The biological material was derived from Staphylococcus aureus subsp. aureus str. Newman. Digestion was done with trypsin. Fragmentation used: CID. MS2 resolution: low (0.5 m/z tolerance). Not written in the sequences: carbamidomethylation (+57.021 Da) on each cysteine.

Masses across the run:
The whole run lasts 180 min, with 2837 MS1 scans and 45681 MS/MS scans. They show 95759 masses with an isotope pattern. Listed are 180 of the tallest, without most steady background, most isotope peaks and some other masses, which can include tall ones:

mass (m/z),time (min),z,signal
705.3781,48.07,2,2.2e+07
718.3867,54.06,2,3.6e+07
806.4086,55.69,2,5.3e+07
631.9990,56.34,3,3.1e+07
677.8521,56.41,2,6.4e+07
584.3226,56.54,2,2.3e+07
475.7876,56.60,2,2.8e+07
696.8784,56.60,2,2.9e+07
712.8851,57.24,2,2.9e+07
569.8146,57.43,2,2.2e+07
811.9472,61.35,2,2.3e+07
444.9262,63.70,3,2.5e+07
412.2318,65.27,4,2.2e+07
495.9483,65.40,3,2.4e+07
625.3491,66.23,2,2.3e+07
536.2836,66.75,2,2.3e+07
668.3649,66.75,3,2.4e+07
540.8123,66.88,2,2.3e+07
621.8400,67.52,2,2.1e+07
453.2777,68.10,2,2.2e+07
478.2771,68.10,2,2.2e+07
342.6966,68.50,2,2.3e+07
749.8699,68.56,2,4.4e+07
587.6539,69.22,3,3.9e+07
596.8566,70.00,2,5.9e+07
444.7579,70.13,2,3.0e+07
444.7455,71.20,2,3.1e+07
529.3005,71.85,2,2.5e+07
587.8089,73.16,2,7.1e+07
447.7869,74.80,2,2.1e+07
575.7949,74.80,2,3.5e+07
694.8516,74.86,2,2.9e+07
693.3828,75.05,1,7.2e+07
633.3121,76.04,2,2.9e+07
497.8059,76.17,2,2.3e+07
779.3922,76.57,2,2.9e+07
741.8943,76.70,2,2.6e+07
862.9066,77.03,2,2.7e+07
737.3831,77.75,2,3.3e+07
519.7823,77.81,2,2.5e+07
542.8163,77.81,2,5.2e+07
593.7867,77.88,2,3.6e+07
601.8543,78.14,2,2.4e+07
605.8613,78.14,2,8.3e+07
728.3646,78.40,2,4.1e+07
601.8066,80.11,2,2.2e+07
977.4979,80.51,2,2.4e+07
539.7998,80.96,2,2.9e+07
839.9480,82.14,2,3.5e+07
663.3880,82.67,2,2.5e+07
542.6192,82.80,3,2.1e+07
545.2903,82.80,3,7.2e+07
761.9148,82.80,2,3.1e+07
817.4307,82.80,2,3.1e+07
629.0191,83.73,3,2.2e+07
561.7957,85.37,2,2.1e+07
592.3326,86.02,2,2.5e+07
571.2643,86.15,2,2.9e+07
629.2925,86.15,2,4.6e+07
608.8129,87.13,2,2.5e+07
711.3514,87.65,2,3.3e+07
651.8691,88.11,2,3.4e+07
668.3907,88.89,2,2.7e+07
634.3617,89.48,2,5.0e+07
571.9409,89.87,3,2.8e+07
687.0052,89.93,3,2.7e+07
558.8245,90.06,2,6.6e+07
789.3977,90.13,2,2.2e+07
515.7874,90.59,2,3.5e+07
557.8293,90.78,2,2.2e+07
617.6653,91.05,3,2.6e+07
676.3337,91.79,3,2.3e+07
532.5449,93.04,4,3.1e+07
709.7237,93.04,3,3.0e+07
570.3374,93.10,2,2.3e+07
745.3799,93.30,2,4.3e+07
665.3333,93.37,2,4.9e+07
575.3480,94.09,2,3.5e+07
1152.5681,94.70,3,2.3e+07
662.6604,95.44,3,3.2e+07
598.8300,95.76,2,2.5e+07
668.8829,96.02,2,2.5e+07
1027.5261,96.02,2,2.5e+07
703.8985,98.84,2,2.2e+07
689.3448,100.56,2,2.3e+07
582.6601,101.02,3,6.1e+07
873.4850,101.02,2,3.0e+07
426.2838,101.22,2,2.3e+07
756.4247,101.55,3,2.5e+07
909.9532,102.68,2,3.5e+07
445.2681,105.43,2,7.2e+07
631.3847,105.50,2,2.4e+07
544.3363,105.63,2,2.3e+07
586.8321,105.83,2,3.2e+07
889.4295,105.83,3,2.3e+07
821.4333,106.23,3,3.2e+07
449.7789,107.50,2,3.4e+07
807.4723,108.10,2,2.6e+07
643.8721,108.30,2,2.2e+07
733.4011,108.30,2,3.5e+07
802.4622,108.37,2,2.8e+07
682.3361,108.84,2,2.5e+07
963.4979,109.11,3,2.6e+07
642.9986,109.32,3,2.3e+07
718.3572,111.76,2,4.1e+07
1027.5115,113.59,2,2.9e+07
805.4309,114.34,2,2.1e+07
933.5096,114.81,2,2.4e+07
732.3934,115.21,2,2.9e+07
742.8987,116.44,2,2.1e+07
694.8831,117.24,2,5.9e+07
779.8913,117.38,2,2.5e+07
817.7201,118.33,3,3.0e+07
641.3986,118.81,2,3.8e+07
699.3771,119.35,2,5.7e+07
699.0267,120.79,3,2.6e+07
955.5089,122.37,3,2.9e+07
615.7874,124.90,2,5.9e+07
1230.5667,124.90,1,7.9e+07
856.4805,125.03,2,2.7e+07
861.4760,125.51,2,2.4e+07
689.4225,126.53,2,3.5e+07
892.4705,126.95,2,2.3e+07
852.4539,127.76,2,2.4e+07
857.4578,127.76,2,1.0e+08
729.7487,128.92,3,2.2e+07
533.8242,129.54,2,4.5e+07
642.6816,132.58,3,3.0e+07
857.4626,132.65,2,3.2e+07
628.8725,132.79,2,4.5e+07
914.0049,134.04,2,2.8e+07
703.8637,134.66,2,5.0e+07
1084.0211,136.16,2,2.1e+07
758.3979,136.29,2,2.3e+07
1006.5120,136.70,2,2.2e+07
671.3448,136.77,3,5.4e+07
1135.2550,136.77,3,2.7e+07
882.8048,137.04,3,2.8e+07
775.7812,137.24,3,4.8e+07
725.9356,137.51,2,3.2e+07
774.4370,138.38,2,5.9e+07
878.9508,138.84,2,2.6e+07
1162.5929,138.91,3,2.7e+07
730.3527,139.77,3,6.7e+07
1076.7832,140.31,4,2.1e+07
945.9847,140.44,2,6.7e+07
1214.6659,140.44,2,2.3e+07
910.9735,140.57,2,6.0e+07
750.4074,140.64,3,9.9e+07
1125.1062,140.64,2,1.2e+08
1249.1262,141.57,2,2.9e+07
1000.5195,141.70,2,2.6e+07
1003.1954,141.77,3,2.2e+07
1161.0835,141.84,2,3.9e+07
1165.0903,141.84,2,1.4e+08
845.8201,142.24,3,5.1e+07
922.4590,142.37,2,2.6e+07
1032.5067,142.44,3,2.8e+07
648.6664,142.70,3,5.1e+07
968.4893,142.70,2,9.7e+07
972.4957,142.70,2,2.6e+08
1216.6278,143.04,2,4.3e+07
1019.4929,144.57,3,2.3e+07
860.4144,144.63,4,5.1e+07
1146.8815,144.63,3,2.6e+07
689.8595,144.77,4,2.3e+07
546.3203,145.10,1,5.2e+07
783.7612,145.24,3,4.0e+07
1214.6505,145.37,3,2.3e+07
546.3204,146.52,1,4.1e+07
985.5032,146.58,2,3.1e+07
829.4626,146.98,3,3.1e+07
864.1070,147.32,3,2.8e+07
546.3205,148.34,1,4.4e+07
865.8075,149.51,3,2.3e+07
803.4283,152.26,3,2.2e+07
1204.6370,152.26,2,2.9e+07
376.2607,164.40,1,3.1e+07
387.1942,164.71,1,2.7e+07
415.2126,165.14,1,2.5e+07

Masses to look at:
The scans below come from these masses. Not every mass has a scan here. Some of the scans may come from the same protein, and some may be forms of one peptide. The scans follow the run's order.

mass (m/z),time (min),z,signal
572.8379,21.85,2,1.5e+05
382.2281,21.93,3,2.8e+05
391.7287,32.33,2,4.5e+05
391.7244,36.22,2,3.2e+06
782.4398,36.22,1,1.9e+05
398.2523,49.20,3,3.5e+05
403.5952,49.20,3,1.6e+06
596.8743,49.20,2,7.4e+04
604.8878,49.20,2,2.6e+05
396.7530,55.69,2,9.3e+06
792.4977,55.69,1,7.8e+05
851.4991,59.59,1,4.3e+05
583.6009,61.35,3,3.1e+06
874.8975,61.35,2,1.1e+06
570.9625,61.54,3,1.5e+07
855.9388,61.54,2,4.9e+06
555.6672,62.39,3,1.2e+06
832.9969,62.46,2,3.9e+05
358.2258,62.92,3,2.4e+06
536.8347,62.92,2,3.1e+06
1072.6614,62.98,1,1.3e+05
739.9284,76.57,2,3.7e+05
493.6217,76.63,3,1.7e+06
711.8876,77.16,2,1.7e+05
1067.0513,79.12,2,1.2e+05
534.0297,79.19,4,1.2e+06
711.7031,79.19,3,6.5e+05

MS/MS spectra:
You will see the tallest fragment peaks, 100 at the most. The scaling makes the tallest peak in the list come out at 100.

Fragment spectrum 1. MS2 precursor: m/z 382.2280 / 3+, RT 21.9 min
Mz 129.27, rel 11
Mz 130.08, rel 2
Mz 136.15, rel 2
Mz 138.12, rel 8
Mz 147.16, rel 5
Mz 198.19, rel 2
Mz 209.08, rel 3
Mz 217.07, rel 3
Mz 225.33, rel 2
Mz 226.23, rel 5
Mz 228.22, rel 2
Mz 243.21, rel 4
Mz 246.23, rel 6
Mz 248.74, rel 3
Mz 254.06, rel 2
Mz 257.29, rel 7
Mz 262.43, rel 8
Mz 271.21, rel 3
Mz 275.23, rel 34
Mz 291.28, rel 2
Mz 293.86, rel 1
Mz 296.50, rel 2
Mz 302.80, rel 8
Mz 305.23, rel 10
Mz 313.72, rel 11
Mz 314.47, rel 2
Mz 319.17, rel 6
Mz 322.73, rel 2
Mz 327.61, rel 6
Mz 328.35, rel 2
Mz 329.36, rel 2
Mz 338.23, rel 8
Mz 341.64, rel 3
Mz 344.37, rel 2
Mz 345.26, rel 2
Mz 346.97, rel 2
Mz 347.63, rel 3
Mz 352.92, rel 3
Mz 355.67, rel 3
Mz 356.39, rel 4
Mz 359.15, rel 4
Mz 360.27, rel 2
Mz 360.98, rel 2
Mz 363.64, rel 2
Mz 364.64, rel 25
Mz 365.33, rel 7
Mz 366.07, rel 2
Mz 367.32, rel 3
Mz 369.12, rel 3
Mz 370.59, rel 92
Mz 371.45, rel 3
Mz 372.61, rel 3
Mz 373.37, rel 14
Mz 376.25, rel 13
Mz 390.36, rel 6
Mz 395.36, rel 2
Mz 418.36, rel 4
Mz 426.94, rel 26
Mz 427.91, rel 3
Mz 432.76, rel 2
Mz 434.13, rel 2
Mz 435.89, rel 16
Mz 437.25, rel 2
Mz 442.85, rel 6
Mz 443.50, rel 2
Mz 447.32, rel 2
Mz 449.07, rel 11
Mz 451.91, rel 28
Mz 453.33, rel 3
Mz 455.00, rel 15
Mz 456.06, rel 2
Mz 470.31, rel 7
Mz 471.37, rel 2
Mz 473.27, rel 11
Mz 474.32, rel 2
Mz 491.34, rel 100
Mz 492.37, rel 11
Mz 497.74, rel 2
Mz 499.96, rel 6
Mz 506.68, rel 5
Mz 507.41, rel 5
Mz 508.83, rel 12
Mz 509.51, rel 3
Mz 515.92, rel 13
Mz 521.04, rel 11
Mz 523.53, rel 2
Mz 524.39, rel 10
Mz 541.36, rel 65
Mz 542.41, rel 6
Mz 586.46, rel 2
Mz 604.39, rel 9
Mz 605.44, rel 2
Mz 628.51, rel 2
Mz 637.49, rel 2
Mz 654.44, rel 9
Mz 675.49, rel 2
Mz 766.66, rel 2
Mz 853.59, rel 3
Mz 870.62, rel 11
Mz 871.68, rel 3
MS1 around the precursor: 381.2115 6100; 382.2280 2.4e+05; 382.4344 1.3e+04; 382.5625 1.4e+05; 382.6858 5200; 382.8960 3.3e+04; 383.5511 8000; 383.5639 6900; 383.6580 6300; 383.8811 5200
Sequence: NKLNALTDKK
Probability correct: 99%
Close rivals: nothing close
Source protein: Small ribosomal subunit protein uS3 (rpsC, A6QJ86)
Fragment annotation: 147.16 (y1), 275.23 (y2), 138.12 (y2++), 390.36 (y3), 491.34 (y4), 604.39 (y5), 302.80 (y5++), 675.49 (y6), 395.36 (y7++), 451.91 (y8++), 515.92 (y9++), 243.21 (b2), 356.39 (b3), 470.31 (b4), 541.36 (b5), 271.21 (b5++), 654.44 (b6), 870.62 (b8), 435.89 (b8++), 499.96 (b9++), 257.29 (y2-H2O), 473.27 (y4-H2O), 453.33 (b4-NH3), 262.43 (b5-H2O++), 426.94 (b8-H2O++), 376.25 (precursor-H2O+++), 471.37 (b4 13C), 492.37 (y4 13C), 542.41 (b5 13C), 605.44 (y5 13C), 871.68 (b8 13C)

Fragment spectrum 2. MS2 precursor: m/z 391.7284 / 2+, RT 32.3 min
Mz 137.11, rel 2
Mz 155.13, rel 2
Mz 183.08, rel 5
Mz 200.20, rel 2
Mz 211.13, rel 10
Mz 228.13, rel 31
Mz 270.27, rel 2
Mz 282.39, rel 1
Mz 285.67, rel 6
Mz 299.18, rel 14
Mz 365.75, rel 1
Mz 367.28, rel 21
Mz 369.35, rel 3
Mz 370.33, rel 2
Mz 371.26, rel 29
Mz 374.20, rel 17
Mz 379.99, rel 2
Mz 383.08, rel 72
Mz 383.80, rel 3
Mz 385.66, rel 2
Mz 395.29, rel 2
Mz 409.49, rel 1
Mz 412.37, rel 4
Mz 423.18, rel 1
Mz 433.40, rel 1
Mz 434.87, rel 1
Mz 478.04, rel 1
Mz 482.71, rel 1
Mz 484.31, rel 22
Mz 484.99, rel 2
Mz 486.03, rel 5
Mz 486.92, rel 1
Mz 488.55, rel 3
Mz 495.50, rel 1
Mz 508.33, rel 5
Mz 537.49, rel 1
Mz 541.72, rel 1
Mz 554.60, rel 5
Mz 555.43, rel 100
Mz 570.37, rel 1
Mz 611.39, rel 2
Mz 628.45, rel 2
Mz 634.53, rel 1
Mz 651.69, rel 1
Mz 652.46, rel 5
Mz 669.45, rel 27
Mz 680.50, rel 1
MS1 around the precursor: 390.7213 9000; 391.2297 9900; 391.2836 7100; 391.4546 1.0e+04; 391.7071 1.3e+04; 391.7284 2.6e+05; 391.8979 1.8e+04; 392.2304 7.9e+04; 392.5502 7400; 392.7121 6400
Sequence: LNALTDK(+8.01)
Probability correct: 99%
Close rivals: nothing close
Source protein: Small ribosomal subunit protein uS3 (rpsC, A6QJ86)
Fragment annotation: 155.13 (y1), 270.27 (y2), 371.26 (y3), 484.31 (y4), 555.43 (y5), 669.45 (y6), 228.13 (b2), 299.18 (b3), 412.37 (b4), 628.45 (b6), 652.46 (y6-NH3), 211.13 (b2-NH3), 200.20 (a2), 383.08 (precursor-H2O++)

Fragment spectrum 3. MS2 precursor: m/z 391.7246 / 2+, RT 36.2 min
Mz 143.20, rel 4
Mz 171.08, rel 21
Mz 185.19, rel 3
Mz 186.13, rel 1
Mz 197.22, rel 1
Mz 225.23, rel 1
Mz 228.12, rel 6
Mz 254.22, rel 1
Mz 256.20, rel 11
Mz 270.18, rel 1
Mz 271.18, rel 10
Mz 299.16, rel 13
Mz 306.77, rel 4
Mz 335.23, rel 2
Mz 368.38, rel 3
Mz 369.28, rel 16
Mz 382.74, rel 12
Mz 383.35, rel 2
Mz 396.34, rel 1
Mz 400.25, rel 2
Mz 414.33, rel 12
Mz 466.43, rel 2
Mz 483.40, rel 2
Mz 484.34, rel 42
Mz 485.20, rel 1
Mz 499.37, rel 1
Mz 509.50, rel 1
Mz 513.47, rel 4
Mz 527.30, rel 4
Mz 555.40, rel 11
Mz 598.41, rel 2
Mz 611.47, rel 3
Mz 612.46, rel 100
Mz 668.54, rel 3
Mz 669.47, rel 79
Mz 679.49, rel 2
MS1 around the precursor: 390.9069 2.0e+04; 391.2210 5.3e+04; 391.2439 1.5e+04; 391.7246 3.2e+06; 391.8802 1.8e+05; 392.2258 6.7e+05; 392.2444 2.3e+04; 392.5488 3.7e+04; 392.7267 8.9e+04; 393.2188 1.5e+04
Sequence: LGGADIAR(+10.01)
Probability correct: 99%
Close rivals: nothing close
Source protein: Small ribosomal subunit protein uS3 (rpsC, A6QJ86)
Fragment annotation: 185.19 (y1), 256.20 (y2), 369.28 (y3), 484.34 (y4), 555.40 (y5), 612.46 (y6), 306.77 (y6++), 669.47 (y7), 171.08 (b2), 228.12 (b3), 299.16 (b4), 414.33 (b5), 527.30 (b6), 598.41 (b7), 466.43 (y4-H2O), 143.20 (a2), 271.18 (a4), 382.74 (precursor-H2O++), 485.20 (y4 13C)

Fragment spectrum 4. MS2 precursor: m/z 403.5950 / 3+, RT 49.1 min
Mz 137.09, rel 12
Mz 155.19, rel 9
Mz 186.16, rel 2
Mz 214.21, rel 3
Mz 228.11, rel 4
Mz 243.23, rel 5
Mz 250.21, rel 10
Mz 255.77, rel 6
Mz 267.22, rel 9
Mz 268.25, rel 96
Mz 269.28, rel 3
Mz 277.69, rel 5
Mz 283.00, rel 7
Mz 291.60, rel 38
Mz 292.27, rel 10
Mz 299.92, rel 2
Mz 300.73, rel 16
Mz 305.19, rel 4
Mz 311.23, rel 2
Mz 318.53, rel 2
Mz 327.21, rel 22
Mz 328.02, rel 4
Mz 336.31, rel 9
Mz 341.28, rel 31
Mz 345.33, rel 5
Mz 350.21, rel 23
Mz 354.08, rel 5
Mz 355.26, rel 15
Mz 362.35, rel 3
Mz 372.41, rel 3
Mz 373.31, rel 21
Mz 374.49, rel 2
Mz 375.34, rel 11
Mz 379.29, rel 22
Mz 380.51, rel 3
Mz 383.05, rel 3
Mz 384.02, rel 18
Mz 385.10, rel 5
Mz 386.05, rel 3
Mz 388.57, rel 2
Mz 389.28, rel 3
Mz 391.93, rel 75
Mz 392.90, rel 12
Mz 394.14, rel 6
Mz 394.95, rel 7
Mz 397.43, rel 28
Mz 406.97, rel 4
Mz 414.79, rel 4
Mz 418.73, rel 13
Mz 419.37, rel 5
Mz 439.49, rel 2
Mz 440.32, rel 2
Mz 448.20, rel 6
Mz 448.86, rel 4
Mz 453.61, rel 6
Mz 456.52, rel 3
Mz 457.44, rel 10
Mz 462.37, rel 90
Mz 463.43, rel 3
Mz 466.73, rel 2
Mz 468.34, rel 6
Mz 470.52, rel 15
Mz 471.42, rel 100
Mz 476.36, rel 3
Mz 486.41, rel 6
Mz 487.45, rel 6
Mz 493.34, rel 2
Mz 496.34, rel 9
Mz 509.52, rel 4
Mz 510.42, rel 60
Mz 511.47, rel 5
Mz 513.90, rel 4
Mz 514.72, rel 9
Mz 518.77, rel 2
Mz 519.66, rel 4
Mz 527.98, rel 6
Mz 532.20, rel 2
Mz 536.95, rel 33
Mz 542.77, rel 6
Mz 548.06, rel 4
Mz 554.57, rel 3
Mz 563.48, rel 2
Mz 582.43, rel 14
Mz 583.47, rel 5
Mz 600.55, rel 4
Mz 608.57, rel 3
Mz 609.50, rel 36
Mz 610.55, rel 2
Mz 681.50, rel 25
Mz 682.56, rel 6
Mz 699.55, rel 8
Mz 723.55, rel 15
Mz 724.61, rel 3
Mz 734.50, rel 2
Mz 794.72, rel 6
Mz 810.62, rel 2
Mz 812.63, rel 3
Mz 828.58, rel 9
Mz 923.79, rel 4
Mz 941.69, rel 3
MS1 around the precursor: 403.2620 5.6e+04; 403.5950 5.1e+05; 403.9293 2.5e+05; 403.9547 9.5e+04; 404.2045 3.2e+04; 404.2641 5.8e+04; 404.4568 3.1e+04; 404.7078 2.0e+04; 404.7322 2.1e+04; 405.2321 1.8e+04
Sequence: K(+8.01)VHINVIEIK(+8.01)
Probability correct: 99%
Close rivals: nothing close
Source protein: Small ribosomal subunit protein uS3 (rpsC, A6QJ86)
Fragment annotation: 155.19 (y1), 268.25 (y2), 397.43 (y3), 510.42 (y4), 609.50 (y5), 723.55 (y6), 362.35 (y6++), 418.73 (y7++), 536.95 (y9++), 373.31 (b3), 486.41 (b4), 300.73 (b5++), 699.55 (b6), 350.21 (b6++), 812.63 (b7), 941.69 (b8), 471.42 (b8++), 250.21 (y2-H2O), 379.29 (y3-H2O), 493.34 (y4-NH3), 355.26 (b3-H2O), 582.43 (b5-H2O), 681.50 (b6-H2O), 341.28 (b6-H2O++), 462.37 (b8-H2O++), 345.33 (a3), 374.49 (b3 13C), 511.47 (y4 13C), 583.47 (b5-H2O 13C), 610.55 (y5 13C), 682.56 (b6-H2O 13C), 724.61 (y6 13C)

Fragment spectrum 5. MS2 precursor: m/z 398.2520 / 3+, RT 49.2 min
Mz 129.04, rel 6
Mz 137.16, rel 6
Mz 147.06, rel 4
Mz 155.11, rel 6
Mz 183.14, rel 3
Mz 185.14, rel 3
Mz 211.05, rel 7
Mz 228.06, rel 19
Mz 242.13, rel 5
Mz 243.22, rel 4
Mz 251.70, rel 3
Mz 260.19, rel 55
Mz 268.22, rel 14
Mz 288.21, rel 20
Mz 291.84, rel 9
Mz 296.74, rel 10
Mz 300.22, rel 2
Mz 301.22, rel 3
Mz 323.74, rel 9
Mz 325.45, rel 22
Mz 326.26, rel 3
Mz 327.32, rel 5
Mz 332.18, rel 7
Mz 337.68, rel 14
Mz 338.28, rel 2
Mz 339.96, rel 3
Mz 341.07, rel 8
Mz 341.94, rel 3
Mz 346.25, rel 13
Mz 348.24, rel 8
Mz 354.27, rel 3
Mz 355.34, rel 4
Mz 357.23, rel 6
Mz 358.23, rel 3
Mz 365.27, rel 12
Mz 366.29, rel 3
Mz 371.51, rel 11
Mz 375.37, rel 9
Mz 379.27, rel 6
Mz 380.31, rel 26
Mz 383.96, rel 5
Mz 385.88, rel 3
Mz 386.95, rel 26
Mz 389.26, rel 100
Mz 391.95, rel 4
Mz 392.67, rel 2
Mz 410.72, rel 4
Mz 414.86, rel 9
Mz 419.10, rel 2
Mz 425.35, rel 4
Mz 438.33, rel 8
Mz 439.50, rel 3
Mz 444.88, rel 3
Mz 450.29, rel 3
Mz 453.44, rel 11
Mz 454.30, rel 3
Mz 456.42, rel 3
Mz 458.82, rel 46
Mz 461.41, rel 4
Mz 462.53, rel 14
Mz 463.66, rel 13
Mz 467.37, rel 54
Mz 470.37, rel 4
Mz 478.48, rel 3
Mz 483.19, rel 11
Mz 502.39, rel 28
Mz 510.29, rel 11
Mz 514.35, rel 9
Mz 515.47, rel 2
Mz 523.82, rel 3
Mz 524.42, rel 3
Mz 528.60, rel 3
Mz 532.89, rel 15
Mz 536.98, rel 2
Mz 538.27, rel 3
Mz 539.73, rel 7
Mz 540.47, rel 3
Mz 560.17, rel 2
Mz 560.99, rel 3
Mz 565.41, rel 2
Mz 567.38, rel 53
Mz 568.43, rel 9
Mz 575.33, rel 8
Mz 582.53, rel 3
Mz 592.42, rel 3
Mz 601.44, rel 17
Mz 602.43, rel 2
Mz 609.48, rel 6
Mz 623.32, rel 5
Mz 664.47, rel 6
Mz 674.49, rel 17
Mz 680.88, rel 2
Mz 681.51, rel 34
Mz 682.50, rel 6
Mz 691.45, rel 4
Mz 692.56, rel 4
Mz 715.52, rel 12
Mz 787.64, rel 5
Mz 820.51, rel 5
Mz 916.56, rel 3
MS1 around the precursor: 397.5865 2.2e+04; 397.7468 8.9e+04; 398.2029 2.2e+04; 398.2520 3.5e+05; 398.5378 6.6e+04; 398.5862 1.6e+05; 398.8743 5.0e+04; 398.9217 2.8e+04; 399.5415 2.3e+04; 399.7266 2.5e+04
Sequence: KVHINVIEIK
Probability correct: 99%
Close rivals: nothing close
Source protein: Small ribosomal subunit protein uS3 (rpsC, A6QJ86)
Fragment annotation: 147.06 (y1), 260.19 (y2), 389.26 (y3), 502.39 (y4), 601.44 (y5), 301.22 (y5++), 715.52 (y6), 414.86 (y7++), 483.19 (y8++), 532.89 (y9++), 365.27 (b3), 592.42 (b5), 296.74 (b5++), 691.45 (b6), 346.25 (b6++), 467.37 (b8++), 348.24 (b3-NH3), 575.33 (b5-NH3), 366.29 (b3 13C), 602.43 (y5 13C)

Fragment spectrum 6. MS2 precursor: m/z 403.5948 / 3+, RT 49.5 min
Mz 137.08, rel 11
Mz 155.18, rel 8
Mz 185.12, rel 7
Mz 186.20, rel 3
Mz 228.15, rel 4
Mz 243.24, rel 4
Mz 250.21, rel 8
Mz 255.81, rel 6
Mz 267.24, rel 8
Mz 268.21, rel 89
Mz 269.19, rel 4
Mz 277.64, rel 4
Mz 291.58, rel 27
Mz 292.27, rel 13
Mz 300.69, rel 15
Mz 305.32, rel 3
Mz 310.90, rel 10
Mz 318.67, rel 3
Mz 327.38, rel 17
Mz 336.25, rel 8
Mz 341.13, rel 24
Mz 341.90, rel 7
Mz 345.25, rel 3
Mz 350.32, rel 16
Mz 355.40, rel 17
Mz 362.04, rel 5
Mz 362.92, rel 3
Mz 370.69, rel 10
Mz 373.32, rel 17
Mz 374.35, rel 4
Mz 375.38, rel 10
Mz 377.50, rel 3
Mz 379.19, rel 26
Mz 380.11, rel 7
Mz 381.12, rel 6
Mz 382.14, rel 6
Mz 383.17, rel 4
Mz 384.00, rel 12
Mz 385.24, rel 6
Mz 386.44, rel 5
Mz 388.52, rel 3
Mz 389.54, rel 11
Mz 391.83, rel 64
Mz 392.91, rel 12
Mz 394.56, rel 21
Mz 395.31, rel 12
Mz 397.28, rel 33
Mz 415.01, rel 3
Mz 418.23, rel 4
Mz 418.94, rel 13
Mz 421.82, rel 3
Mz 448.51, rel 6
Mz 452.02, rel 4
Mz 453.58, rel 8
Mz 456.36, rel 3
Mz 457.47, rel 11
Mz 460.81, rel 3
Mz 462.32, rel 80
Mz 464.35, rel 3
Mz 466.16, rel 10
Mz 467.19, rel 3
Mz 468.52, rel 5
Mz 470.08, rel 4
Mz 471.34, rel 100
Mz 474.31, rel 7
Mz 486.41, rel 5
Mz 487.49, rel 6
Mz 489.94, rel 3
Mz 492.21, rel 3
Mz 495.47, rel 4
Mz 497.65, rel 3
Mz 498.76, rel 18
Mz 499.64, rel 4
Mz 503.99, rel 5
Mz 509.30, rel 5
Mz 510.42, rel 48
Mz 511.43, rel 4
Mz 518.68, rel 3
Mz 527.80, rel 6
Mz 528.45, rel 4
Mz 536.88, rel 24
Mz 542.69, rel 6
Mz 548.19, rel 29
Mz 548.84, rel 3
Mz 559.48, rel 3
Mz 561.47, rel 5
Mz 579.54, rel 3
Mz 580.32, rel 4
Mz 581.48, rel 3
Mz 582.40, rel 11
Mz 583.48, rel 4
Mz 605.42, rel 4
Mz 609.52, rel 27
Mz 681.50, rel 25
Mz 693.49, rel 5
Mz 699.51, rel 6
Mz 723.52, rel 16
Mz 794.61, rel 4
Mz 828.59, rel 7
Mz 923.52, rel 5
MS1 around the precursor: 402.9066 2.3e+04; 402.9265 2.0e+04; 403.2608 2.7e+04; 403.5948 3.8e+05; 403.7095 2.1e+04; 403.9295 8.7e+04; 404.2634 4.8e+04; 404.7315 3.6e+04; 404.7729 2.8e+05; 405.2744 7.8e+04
The same precursor as scan 4 and at about the same time. Recurring here: that scan's y1, y2, y3, y4, y5, y6, y7++ and y9++.
Sequence: K(+8.01)VHINVIEIK(+8.01)
Probability correct: 99%
Close rivals: nothing close
Source protein: Small ribosomal subunit protein uS3 (rpsC, A6QJ86)
Fragment annotation: 155.18 (y1), 268.21 (y2), 397.28 (y3), 510.42 (y4), 609.52 (y5), 305.32 (y5++), 723.52 (y6), 418.94 (y7++), 536.88 (y9++), 373.32 (b3), 486.41 (b4), 300.69 (b5++), 699.51 (b6), 350.32 (b6++), 471.34 (b8++), 250.21 (y2-H2O), 582.40 (b5-H2O), 681.50 (b6-H2O), 794.61 (b7-H2O), 462.32 (b8-H2O++), 374.35 (b3 13C), 511.43 (y4 13C), 583.48 (b5-H2O 13C)

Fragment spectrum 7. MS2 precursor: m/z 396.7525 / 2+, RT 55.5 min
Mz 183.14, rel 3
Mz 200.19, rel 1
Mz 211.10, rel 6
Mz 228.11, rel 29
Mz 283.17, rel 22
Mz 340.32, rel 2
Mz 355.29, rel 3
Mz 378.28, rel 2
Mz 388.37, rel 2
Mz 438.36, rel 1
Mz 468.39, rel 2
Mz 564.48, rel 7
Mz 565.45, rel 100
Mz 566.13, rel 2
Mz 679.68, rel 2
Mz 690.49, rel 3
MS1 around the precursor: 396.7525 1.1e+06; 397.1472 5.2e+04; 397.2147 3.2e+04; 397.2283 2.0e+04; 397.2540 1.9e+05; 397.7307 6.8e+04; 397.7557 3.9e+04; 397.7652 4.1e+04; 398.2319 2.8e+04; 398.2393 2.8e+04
Sequence: INPIGLR(+10.01)
Probability correct: 99%
Close rivals: nothing close
Source protein: Small ribosomal subunit protein uS3 (rpsC, A6QJ86)
Fragment annotation: 355.29 (y3), 565.45 (y5), 283.17 (y5++), 228.11 (b2), 438.36 (b4), 211.10 (b2-NH3), 200.19 (a2)

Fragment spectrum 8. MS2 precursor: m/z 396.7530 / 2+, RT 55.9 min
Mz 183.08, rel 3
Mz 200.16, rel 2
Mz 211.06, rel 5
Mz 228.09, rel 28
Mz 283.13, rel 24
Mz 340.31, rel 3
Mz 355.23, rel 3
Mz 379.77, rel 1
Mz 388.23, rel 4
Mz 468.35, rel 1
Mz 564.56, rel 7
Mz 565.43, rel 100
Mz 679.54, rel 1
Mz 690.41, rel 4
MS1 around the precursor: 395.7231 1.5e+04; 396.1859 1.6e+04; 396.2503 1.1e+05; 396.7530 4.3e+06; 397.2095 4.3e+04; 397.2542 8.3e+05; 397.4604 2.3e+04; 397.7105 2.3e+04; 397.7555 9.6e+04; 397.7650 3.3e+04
The same precursor as scan 7 and at about the same time. Shared peaks include scan 7's b2, y3, y5 and y5++.
Sequence: INPIGLR(+10.01)
Probability correct: 99%
Close rivals: nothing close
Source protein: Small ribosomal subunit protein uS3 (rpsC, A6QJ86)
Fragment annotation: 355.23 (y3), 468.35 (y4), 565.43 (y5), 283.13 (y5++), 340.31 (y6++), 228.09 (b2), 211.06 (b2-NH3), 200.16 (a2)

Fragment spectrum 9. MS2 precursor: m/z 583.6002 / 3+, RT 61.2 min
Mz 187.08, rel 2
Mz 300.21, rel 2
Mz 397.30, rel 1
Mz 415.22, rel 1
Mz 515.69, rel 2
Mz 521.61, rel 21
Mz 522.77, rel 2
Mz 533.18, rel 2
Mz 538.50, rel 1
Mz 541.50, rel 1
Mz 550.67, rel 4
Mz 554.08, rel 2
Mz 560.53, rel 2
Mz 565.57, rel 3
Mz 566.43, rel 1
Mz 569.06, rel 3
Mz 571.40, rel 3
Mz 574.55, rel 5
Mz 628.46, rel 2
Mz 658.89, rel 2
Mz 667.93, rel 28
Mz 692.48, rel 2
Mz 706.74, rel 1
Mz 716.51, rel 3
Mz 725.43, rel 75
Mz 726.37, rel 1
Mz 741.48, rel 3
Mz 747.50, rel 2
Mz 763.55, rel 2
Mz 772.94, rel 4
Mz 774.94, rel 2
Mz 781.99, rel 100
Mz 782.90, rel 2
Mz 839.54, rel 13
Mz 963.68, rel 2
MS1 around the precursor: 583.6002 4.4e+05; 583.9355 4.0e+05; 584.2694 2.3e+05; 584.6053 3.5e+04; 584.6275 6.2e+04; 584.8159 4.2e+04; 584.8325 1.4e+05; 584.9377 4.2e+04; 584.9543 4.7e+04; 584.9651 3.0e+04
Sequence: ADIDYAHAEADTTYGK(+8.01)
Probability correct: 99%
Close rivals: nothing close
Source protein: Small ribosomal subunit protein uS3 (rpsC, A6QJ86)
Fragment annotation: 963.68 (y9), 667.93 (y12++), 725.43 (y13++), 781.99 (y14++), 521.61 (y14+++), 839.54 (y15++), 187.08 (b2), 716.51 (y13-H2O++), 772.94 (y14-H2O++)

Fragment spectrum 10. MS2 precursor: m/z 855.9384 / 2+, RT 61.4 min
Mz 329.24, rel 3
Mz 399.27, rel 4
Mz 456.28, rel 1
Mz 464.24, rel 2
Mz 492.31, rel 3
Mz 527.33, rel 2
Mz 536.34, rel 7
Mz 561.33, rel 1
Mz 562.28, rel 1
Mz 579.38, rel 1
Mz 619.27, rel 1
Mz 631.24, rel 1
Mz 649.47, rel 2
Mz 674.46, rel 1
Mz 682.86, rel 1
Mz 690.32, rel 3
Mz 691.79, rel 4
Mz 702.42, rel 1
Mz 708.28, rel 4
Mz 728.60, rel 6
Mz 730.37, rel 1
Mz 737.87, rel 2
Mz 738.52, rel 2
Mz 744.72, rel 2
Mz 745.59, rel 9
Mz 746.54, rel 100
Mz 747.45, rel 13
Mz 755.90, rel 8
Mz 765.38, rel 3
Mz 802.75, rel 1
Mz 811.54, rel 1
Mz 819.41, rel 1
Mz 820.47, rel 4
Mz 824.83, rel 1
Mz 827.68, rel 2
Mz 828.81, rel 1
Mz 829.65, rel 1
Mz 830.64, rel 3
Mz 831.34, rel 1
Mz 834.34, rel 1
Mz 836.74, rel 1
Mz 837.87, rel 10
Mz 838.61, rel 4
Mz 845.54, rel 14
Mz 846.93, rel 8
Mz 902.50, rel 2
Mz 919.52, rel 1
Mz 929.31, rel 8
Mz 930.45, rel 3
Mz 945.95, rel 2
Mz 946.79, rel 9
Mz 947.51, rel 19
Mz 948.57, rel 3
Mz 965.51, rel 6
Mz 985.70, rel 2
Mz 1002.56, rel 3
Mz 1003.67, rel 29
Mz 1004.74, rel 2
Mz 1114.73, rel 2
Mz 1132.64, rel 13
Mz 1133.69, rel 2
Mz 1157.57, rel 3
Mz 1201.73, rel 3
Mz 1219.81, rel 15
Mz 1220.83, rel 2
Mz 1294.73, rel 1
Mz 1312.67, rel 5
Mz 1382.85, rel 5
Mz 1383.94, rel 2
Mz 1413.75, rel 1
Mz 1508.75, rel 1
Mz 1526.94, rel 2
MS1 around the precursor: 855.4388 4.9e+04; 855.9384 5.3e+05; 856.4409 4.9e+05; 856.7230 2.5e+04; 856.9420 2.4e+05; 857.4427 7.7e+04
Sequence: AEQYSEGTVPLHTLR(+10.01)
Probability correct: 99%
Close rivals: nothing close
Source protein: Small ribosomal subunit protein uS3 (rpsC, A6QJ86)
Fragment annotation: 399.27 (y3), 536.34 (y4), 649.47 (y5), 746.54 (y6), 845.54 (y7), 946.79 (y8), 1003.67 (y9), 1132.64 (y10), 1219.81 (y11), 1382.85 (y12), 755.90 (y13++), 820.47 (y14++), 329.24 (b3), 492.31 (b4), 708.28 (b6), 765.38 (b7), 965.51 (b9), 1312.67 (b12), 1413.75 (b13), 1526.94 (b14), 728.60 (y6-H2O), 985.70 (y9-H2O), 1201.73 (y11-H2O), 690.32 (b6-H2O), 947.51 (b9-H2O), 1157.57 (b11-H2O), 846.93 (precursor-H2O++), 747.45 (y6 13C), 1004.74 (y9 13C), 1133.69 (y10 13C), 1220.83 (y11 13C), 1383.94 (y12 13C)

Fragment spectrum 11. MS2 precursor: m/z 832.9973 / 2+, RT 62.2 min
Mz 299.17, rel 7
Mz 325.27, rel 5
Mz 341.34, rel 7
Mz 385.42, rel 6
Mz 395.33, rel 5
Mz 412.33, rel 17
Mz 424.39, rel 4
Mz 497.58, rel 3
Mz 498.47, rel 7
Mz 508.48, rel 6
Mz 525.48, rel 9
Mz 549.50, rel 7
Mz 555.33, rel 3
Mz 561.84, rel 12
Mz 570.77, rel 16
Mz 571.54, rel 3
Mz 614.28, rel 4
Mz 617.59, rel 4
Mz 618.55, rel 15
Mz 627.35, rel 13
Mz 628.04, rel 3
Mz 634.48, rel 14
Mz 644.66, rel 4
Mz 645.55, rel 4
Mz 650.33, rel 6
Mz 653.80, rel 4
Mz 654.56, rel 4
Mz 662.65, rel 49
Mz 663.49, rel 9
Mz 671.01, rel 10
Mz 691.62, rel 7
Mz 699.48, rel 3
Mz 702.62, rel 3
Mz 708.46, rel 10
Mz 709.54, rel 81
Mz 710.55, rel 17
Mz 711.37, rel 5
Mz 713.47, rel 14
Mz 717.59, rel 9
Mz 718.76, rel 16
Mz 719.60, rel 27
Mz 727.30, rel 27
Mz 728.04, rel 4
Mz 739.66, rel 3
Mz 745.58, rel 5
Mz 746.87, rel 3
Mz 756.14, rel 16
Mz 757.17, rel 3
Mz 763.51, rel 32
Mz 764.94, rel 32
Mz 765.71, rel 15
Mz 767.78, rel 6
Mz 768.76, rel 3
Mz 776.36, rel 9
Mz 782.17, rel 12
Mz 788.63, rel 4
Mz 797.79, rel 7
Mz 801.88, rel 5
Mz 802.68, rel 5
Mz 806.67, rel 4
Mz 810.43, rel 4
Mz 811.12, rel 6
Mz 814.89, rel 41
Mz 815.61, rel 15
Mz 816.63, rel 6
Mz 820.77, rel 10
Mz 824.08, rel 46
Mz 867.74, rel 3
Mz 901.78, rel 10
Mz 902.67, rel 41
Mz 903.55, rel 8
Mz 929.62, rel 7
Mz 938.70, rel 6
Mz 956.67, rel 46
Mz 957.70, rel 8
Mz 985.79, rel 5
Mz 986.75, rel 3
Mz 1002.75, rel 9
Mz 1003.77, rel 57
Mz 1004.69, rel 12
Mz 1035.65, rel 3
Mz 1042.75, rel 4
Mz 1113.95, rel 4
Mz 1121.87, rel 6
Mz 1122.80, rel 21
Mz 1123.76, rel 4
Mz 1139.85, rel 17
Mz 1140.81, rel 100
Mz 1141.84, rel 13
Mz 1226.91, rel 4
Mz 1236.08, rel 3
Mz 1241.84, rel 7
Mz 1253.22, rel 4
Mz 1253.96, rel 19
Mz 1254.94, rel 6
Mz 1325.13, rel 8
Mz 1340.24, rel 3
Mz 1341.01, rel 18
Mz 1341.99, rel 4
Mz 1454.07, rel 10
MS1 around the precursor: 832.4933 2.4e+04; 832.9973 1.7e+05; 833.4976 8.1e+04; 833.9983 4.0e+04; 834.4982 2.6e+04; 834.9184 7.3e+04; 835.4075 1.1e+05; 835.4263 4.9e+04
Sequence: INIAIHTGK(+8.01)PGMVIGK(+8.01)
Probability correct: 99%
Close rivals: nothing close
Source protein: Small ribosomal subunit protein uS3 (rpsC, A6QJ86)
Fragment annotation: 325.27 (y3), 424.39 (y4), 555.33 (y5), 709.54 (y7), 902.67 (y9), 1003.77 (y10), 1140.81 (y11), 1253.96 (y12), 719.60 (y14++), 341.34 (b3), 412.33 (b4), 525.48 (b5), 662.65 (b6), 763.51 (b7), 956.67 (b9), 1241.84 (b12), 1341.01 (b13), 671.01 (b13++), 1454.07 (b14), 756.14 (b15++), 691.62 (y7-H2O), 985.79 (y10-H2O), 1122.80 (y11-H2O), 618.55 (y12-H2O++), 395.33 (b4-NH3), 508.48 (b5-NH3), 644.66 (b6-H2O), 645.55 (b6-NH3), 745.58 (b7-H2O), 938.70 (b9-H2O), 1035.65 (b10-H2O), 634.48 (a6), 824.08 (precursor-H2O++), 663.49 (b6 13C), 710.55 (y7 13C), 903.55 (y9 13C), 957.70 (b9 13C), 1004.69 (y10 13C), 1141.84 (y11 13C), 1254.94 (y12 13C), 1341.99 (b13 13C)

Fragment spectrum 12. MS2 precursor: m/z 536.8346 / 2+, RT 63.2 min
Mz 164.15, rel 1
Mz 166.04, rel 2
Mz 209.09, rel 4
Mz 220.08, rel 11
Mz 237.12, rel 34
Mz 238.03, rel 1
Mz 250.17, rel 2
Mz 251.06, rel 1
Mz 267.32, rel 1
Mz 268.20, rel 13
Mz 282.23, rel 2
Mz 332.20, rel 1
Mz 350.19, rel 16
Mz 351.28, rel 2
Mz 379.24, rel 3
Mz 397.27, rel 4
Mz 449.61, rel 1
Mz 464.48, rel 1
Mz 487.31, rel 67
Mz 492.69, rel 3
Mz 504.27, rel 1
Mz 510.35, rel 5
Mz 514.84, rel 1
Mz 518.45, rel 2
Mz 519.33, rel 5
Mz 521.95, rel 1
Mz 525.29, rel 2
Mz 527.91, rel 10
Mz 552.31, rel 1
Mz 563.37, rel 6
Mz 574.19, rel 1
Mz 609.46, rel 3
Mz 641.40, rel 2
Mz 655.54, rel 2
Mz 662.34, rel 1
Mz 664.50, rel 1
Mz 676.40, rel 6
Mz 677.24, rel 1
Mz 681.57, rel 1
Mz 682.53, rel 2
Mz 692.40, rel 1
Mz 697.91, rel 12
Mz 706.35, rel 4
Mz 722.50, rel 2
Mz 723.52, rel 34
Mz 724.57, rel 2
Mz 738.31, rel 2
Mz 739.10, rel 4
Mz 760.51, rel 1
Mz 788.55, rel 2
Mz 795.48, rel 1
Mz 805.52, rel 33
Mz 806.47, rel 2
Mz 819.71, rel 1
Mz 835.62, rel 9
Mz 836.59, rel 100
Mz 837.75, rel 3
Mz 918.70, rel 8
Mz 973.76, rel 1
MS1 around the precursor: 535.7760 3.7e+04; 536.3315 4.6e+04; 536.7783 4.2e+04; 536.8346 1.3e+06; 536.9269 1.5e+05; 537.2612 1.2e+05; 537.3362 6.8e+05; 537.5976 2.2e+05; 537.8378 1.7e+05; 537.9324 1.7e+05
Against scan 6, this peptide measures about 136.11 Da lighter. The peaks in common include that scan's y2, y3, y4, y5 and y6. Shifted by that mass: that scan's b3 to 237.12 (b2 here), b4 to 350.19 (b3 here), b6 to 563.37 (b5 here).
Sequence: VHINVIEIK(+8.01)
Probability correct: 99%
Close rivals: nothing close
Source protein: Small ribosomal subunit protein uS3 (rpsC, A6QJ86)
Fragment annotation: 268.20 (y2), 397.27 (y3), 510.35 (y4), 609.46 (y5), 723.52 (y6), 836.59 (y7), 487.31 (y8++), 237.12 (b2), 350.19 (b3), 563.37 (b5), 676.40 (b6), 805.52 (b7), 918.70 (b8), 379.24 (y3-H2O), 706.35 (y6-NH3), 220.08 (b2-NH3), 209.09 (a2), 527.91 (precursor-H2O++), 351.28 (b3 13C), 677.24 (b6 13C), 724.57 (y6 13C), 806.47 (b7 13C), 837.75 (y7 13C)

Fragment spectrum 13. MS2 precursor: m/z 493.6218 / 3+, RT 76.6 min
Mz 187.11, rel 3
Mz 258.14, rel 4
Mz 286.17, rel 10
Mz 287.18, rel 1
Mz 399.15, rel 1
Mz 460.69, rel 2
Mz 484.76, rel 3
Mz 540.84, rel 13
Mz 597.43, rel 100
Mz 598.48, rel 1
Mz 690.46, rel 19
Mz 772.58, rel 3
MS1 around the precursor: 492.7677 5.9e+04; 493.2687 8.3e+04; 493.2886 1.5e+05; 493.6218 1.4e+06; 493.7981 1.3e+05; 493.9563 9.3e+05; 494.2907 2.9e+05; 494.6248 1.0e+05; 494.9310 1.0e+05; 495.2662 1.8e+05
Sequence: VWIYR(+10.01)GEVLPTK(+8.01)
Probability correct: 85%
Close rivals: something else, 15%
Source protein: Small ribosomal subunit protein uS3 (rpsC, A6QJ86)
Fragment annotation: 540.84 (y9++), 597.43 (y10++), 690.46 (y11++), 460.69 (y11+++), 286.17 (b2), 399.15 (b3), 258.14 (a2)

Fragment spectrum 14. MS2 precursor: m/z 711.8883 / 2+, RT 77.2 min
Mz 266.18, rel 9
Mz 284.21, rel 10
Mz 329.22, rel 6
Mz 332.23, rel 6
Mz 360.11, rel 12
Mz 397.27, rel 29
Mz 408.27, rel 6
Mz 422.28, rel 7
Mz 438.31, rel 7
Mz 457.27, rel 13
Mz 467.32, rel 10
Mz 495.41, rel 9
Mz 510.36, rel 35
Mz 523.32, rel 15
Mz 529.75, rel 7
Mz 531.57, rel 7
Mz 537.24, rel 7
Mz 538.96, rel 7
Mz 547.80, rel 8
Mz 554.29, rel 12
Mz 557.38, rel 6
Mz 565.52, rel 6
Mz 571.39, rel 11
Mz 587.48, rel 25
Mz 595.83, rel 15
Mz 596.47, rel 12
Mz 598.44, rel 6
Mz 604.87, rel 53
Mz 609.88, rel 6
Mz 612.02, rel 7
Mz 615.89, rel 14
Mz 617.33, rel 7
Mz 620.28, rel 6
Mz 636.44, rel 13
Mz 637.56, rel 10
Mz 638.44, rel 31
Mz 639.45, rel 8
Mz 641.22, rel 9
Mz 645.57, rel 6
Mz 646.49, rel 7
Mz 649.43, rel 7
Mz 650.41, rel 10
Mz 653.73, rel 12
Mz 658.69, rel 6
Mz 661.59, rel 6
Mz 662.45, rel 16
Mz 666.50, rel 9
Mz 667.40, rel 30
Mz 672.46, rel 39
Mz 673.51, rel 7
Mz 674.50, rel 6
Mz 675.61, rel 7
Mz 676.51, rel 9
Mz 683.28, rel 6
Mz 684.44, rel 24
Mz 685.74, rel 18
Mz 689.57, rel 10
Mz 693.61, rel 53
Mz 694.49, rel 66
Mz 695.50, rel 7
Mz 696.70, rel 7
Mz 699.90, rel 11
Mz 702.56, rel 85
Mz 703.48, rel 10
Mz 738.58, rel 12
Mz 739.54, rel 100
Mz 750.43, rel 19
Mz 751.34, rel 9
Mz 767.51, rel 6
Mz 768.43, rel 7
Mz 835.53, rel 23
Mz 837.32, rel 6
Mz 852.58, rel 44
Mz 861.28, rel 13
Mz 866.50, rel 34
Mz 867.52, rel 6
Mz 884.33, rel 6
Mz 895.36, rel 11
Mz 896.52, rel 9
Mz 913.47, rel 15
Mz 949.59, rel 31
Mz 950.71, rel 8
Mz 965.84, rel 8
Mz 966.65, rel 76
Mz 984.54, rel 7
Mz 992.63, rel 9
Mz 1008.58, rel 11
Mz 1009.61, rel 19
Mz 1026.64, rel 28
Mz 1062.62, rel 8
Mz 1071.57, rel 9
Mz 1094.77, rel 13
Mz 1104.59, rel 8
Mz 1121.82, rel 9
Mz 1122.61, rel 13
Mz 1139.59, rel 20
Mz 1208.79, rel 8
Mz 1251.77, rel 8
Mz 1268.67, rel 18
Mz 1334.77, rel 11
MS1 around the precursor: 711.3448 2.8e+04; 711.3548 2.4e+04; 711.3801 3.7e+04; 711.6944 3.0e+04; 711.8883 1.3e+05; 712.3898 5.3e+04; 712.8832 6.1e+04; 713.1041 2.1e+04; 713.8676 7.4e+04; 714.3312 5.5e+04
Sequence: VDNQNLTQIIEK(+8.01)
Probability correct: 99%
Close rivals: nothing close
Source protein: Molybdopterin-guanine dinucleotide biosynthesis protein B (mobB, A0A0H3KI96)
Fragment annotation: 284.21 (y2), 397.27 (y3), 510.36 (y4), 638.44 (y5), 739.54 (y6), 852.58 (y7), 966.65 (y8), 1094.77 (y9), 547.80 (y9++), 1208.79 (y10), 604.87 (y10++), 662.45 (y11++), 329.22 (b3), 457.27 (b4), 571.39 (b5), 684.44 (b6), 913.47 (b8), 1026.64 (b9), 1139.59 (b10), 1268.67 (b11), 266.18 (y2-H2O), 835.53 (y7-NH3), 949.59 (y8-NH3), 554.29 (b5-NH3), 667.40 (b6-NH3), 767.51 (b7-H2O), 768.43 (b7-NH3), 1008.58 (b9-H2O), 1009.61 (b9-NH3), 1122.61 (b10-NH3), 1251.77 (b11-NH3), 702.56 (precursor-H2O++), 639.45 (y5 13C), 950.71 (y8-NH3 13C)

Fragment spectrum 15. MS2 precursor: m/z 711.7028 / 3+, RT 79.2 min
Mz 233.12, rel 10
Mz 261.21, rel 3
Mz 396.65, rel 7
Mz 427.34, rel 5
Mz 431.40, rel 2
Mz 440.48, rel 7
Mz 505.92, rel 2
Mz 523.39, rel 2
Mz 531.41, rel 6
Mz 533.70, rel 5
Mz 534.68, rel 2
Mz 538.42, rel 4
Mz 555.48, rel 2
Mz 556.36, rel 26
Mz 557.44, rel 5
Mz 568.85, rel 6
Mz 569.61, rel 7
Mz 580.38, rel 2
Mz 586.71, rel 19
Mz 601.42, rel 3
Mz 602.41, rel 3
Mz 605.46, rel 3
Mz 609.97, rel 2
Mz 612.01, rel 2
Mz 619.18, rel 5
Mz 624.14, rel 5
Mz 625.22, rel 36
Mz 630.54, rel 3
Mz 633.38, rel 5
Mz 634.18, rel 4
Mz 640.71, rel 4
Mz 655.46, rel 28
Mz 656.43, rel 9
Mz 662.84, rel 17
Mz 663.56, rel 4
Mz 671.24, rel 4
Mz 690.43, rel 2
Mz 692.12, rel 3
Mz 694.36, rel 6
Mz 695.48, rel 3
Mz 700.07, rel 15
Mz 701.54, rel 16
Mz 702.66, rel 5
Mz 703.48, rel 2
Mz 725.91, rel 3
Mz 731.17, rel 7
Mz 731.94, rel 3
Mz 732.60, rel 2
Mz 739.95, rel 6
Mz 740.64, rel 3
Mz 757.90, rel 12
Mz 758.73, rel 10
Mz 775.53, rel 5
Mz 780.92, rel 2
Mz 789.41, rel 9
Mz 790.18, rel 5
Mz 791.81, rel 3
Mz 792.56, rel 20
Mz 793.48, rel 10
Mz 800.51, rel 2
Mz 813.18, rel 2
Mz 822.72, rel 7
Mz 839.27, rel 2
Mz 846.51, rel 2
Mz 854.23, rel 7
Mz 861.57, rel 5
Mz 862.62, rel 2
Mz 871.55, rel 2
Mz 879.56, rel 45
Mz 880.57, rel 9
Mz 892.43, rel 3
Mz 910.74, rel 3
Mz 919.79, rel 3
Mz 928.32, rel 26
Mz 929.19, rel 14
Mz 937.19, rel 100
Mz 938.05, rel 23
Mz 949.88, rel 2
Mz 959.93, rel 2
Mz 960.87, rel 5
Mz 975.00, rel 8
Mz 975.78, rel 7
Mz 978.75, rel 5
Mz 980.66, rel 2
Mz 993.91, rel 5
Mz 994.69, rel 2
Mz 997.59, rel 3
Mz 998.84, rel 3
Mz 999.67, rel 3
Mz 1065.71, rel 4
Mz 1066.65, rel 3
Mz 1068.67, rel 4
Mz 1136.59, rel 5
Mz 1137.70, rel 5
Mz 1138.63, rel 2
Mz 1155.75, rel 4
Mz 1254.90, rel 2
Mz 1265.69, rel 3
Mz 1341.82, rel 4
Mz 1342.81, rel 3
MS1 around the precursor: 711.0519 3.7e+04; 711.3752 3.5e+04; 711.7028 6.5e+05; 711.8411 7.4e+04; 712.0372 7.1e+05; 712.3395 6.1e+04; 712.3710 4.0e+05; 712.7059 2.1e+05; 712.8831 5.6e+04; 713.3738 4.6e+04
Sequence: FIDNELK(+8.01)EASVSHVEIER(+10.01)
Probability correct: 99%
Close rivals: nothing close
Source protein: Small ribosomal subunit protein uS3 (rpsC, A6QJ86)
Fragment annotation: 427.34 (y3), 556.36 (y4), 655.46 (y5), 792.56 (y6), 879.56 (y7), 978.75 (y8), 1065.71 (y9), 1136.59 (y10), 1265.69 (y11), 633.38 (y11++), 701.54 (y12++), 757.90 (y13++), 822.72 (y14++), 586.71 (y15+++), 937.19 (y16++), 625.22 (y16+++), 261.21 (b2), 997.59 (b8), 1068.67 (b9), 1155.75 (b10), 1254.90 (b11), 1341.82 (b12), 789.41 (b14++), 928.32 (y16-H2O++), 233.12 (a2), 557.44 (y4 13C), 656.43 (y5 13C), 793.48 (y6 13C), 880.57 (y7 13C), 1066.65 (y9 13C), 1342.81 (b12 13C)

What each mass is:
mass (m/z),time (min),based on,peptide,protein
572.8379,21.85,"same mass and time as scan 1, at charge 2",NKLNALTDKK,rpsC
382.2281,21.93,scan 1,NKLNALTDKK,rpsC
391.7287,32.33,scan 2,LNALTDK(+8.01),rpsC
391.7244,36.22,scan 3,LGGADIAR(+10.01),rpsC
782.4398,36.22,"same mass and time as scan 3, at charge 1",LGGADIAR(+10.01),rpsC
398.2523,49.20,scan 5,KVHINVIEIK,rpsC
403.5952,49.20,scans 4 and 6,K(+8.01)VHINVIEIK(+8.01),rpsC
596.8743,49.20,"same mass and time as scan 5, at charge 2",KVHINVIEIK,rpsC
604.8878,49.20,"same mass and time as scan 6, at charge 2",K(+8.01)VHINVIEIK(+8.01),rpsC
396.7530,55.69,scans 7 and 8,INPIGLR(+10.01),rpsC
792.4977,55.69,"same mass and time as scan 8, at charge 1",INPIGLR(+10.01),rpsC
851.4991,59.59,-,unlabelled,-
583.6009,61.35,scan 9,ADIDYAHAEADTTYGK(+8.01),rpsC
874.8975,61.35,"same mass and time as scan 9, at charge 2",ADIDYAHAEADTTYGK(+8.01),rpsC
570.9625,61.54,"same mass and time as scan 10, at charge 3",AEQYSEGTVPLHTLR(+10.01),rpsC
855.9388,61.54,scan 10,AEQYSEGTVPLHTLR(+10.01),rpsC
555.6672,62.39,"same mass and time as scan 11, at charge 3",INIAIHTGK(+8.01)PGMVIGK(+8.01),rpsC
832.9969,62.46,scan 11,INIAIHTGK(+8.01)PGMVIGK(+8.01),rpsC
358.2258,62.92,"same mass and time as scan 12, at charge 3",VHINVIEIK(+8.01),rpsC
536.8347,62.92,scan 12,VHINVIEIK(+8.01),rpsC
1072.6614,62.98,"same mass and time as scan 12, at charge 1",VHINVIEIK(+8.01),rpsC
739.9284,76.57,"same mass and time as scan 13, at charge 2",VWIYR(+10.01)GEVLPTK(+8.01),rpsC
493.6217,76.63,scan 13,VWIYR(+10.01)GEVLPTK(+8.01),rpsC
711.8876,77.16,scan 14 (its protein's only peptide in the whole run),VDNQNLTQIIEK(+8.01),mobB (rests on one peptide)
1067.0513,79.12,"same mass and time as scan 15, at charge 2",FIDNELK(+8.01)EASVSHVEIER(+10.01),rpsC
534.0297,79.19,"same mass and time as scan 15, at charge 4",FIDNELK(+8.01)EASVSHVEIER(+10.01),rpsC
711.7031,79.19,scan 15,FIDNELK(+8.01)EASVSHVEIER(+10.01),rpsC

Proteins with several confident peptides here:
- Scans 1, 2, 3, 4, 5, 6, 7, 8, 9, 10, 11, 12, 13 and 15: 11 peptides of Small ribosomal subunit protein uS3 (rpsC, A6QJ86). These scans cover residues 5-11, 41-58, 63-78, 88-106, 156-194 and 199-210 of its 217 residues.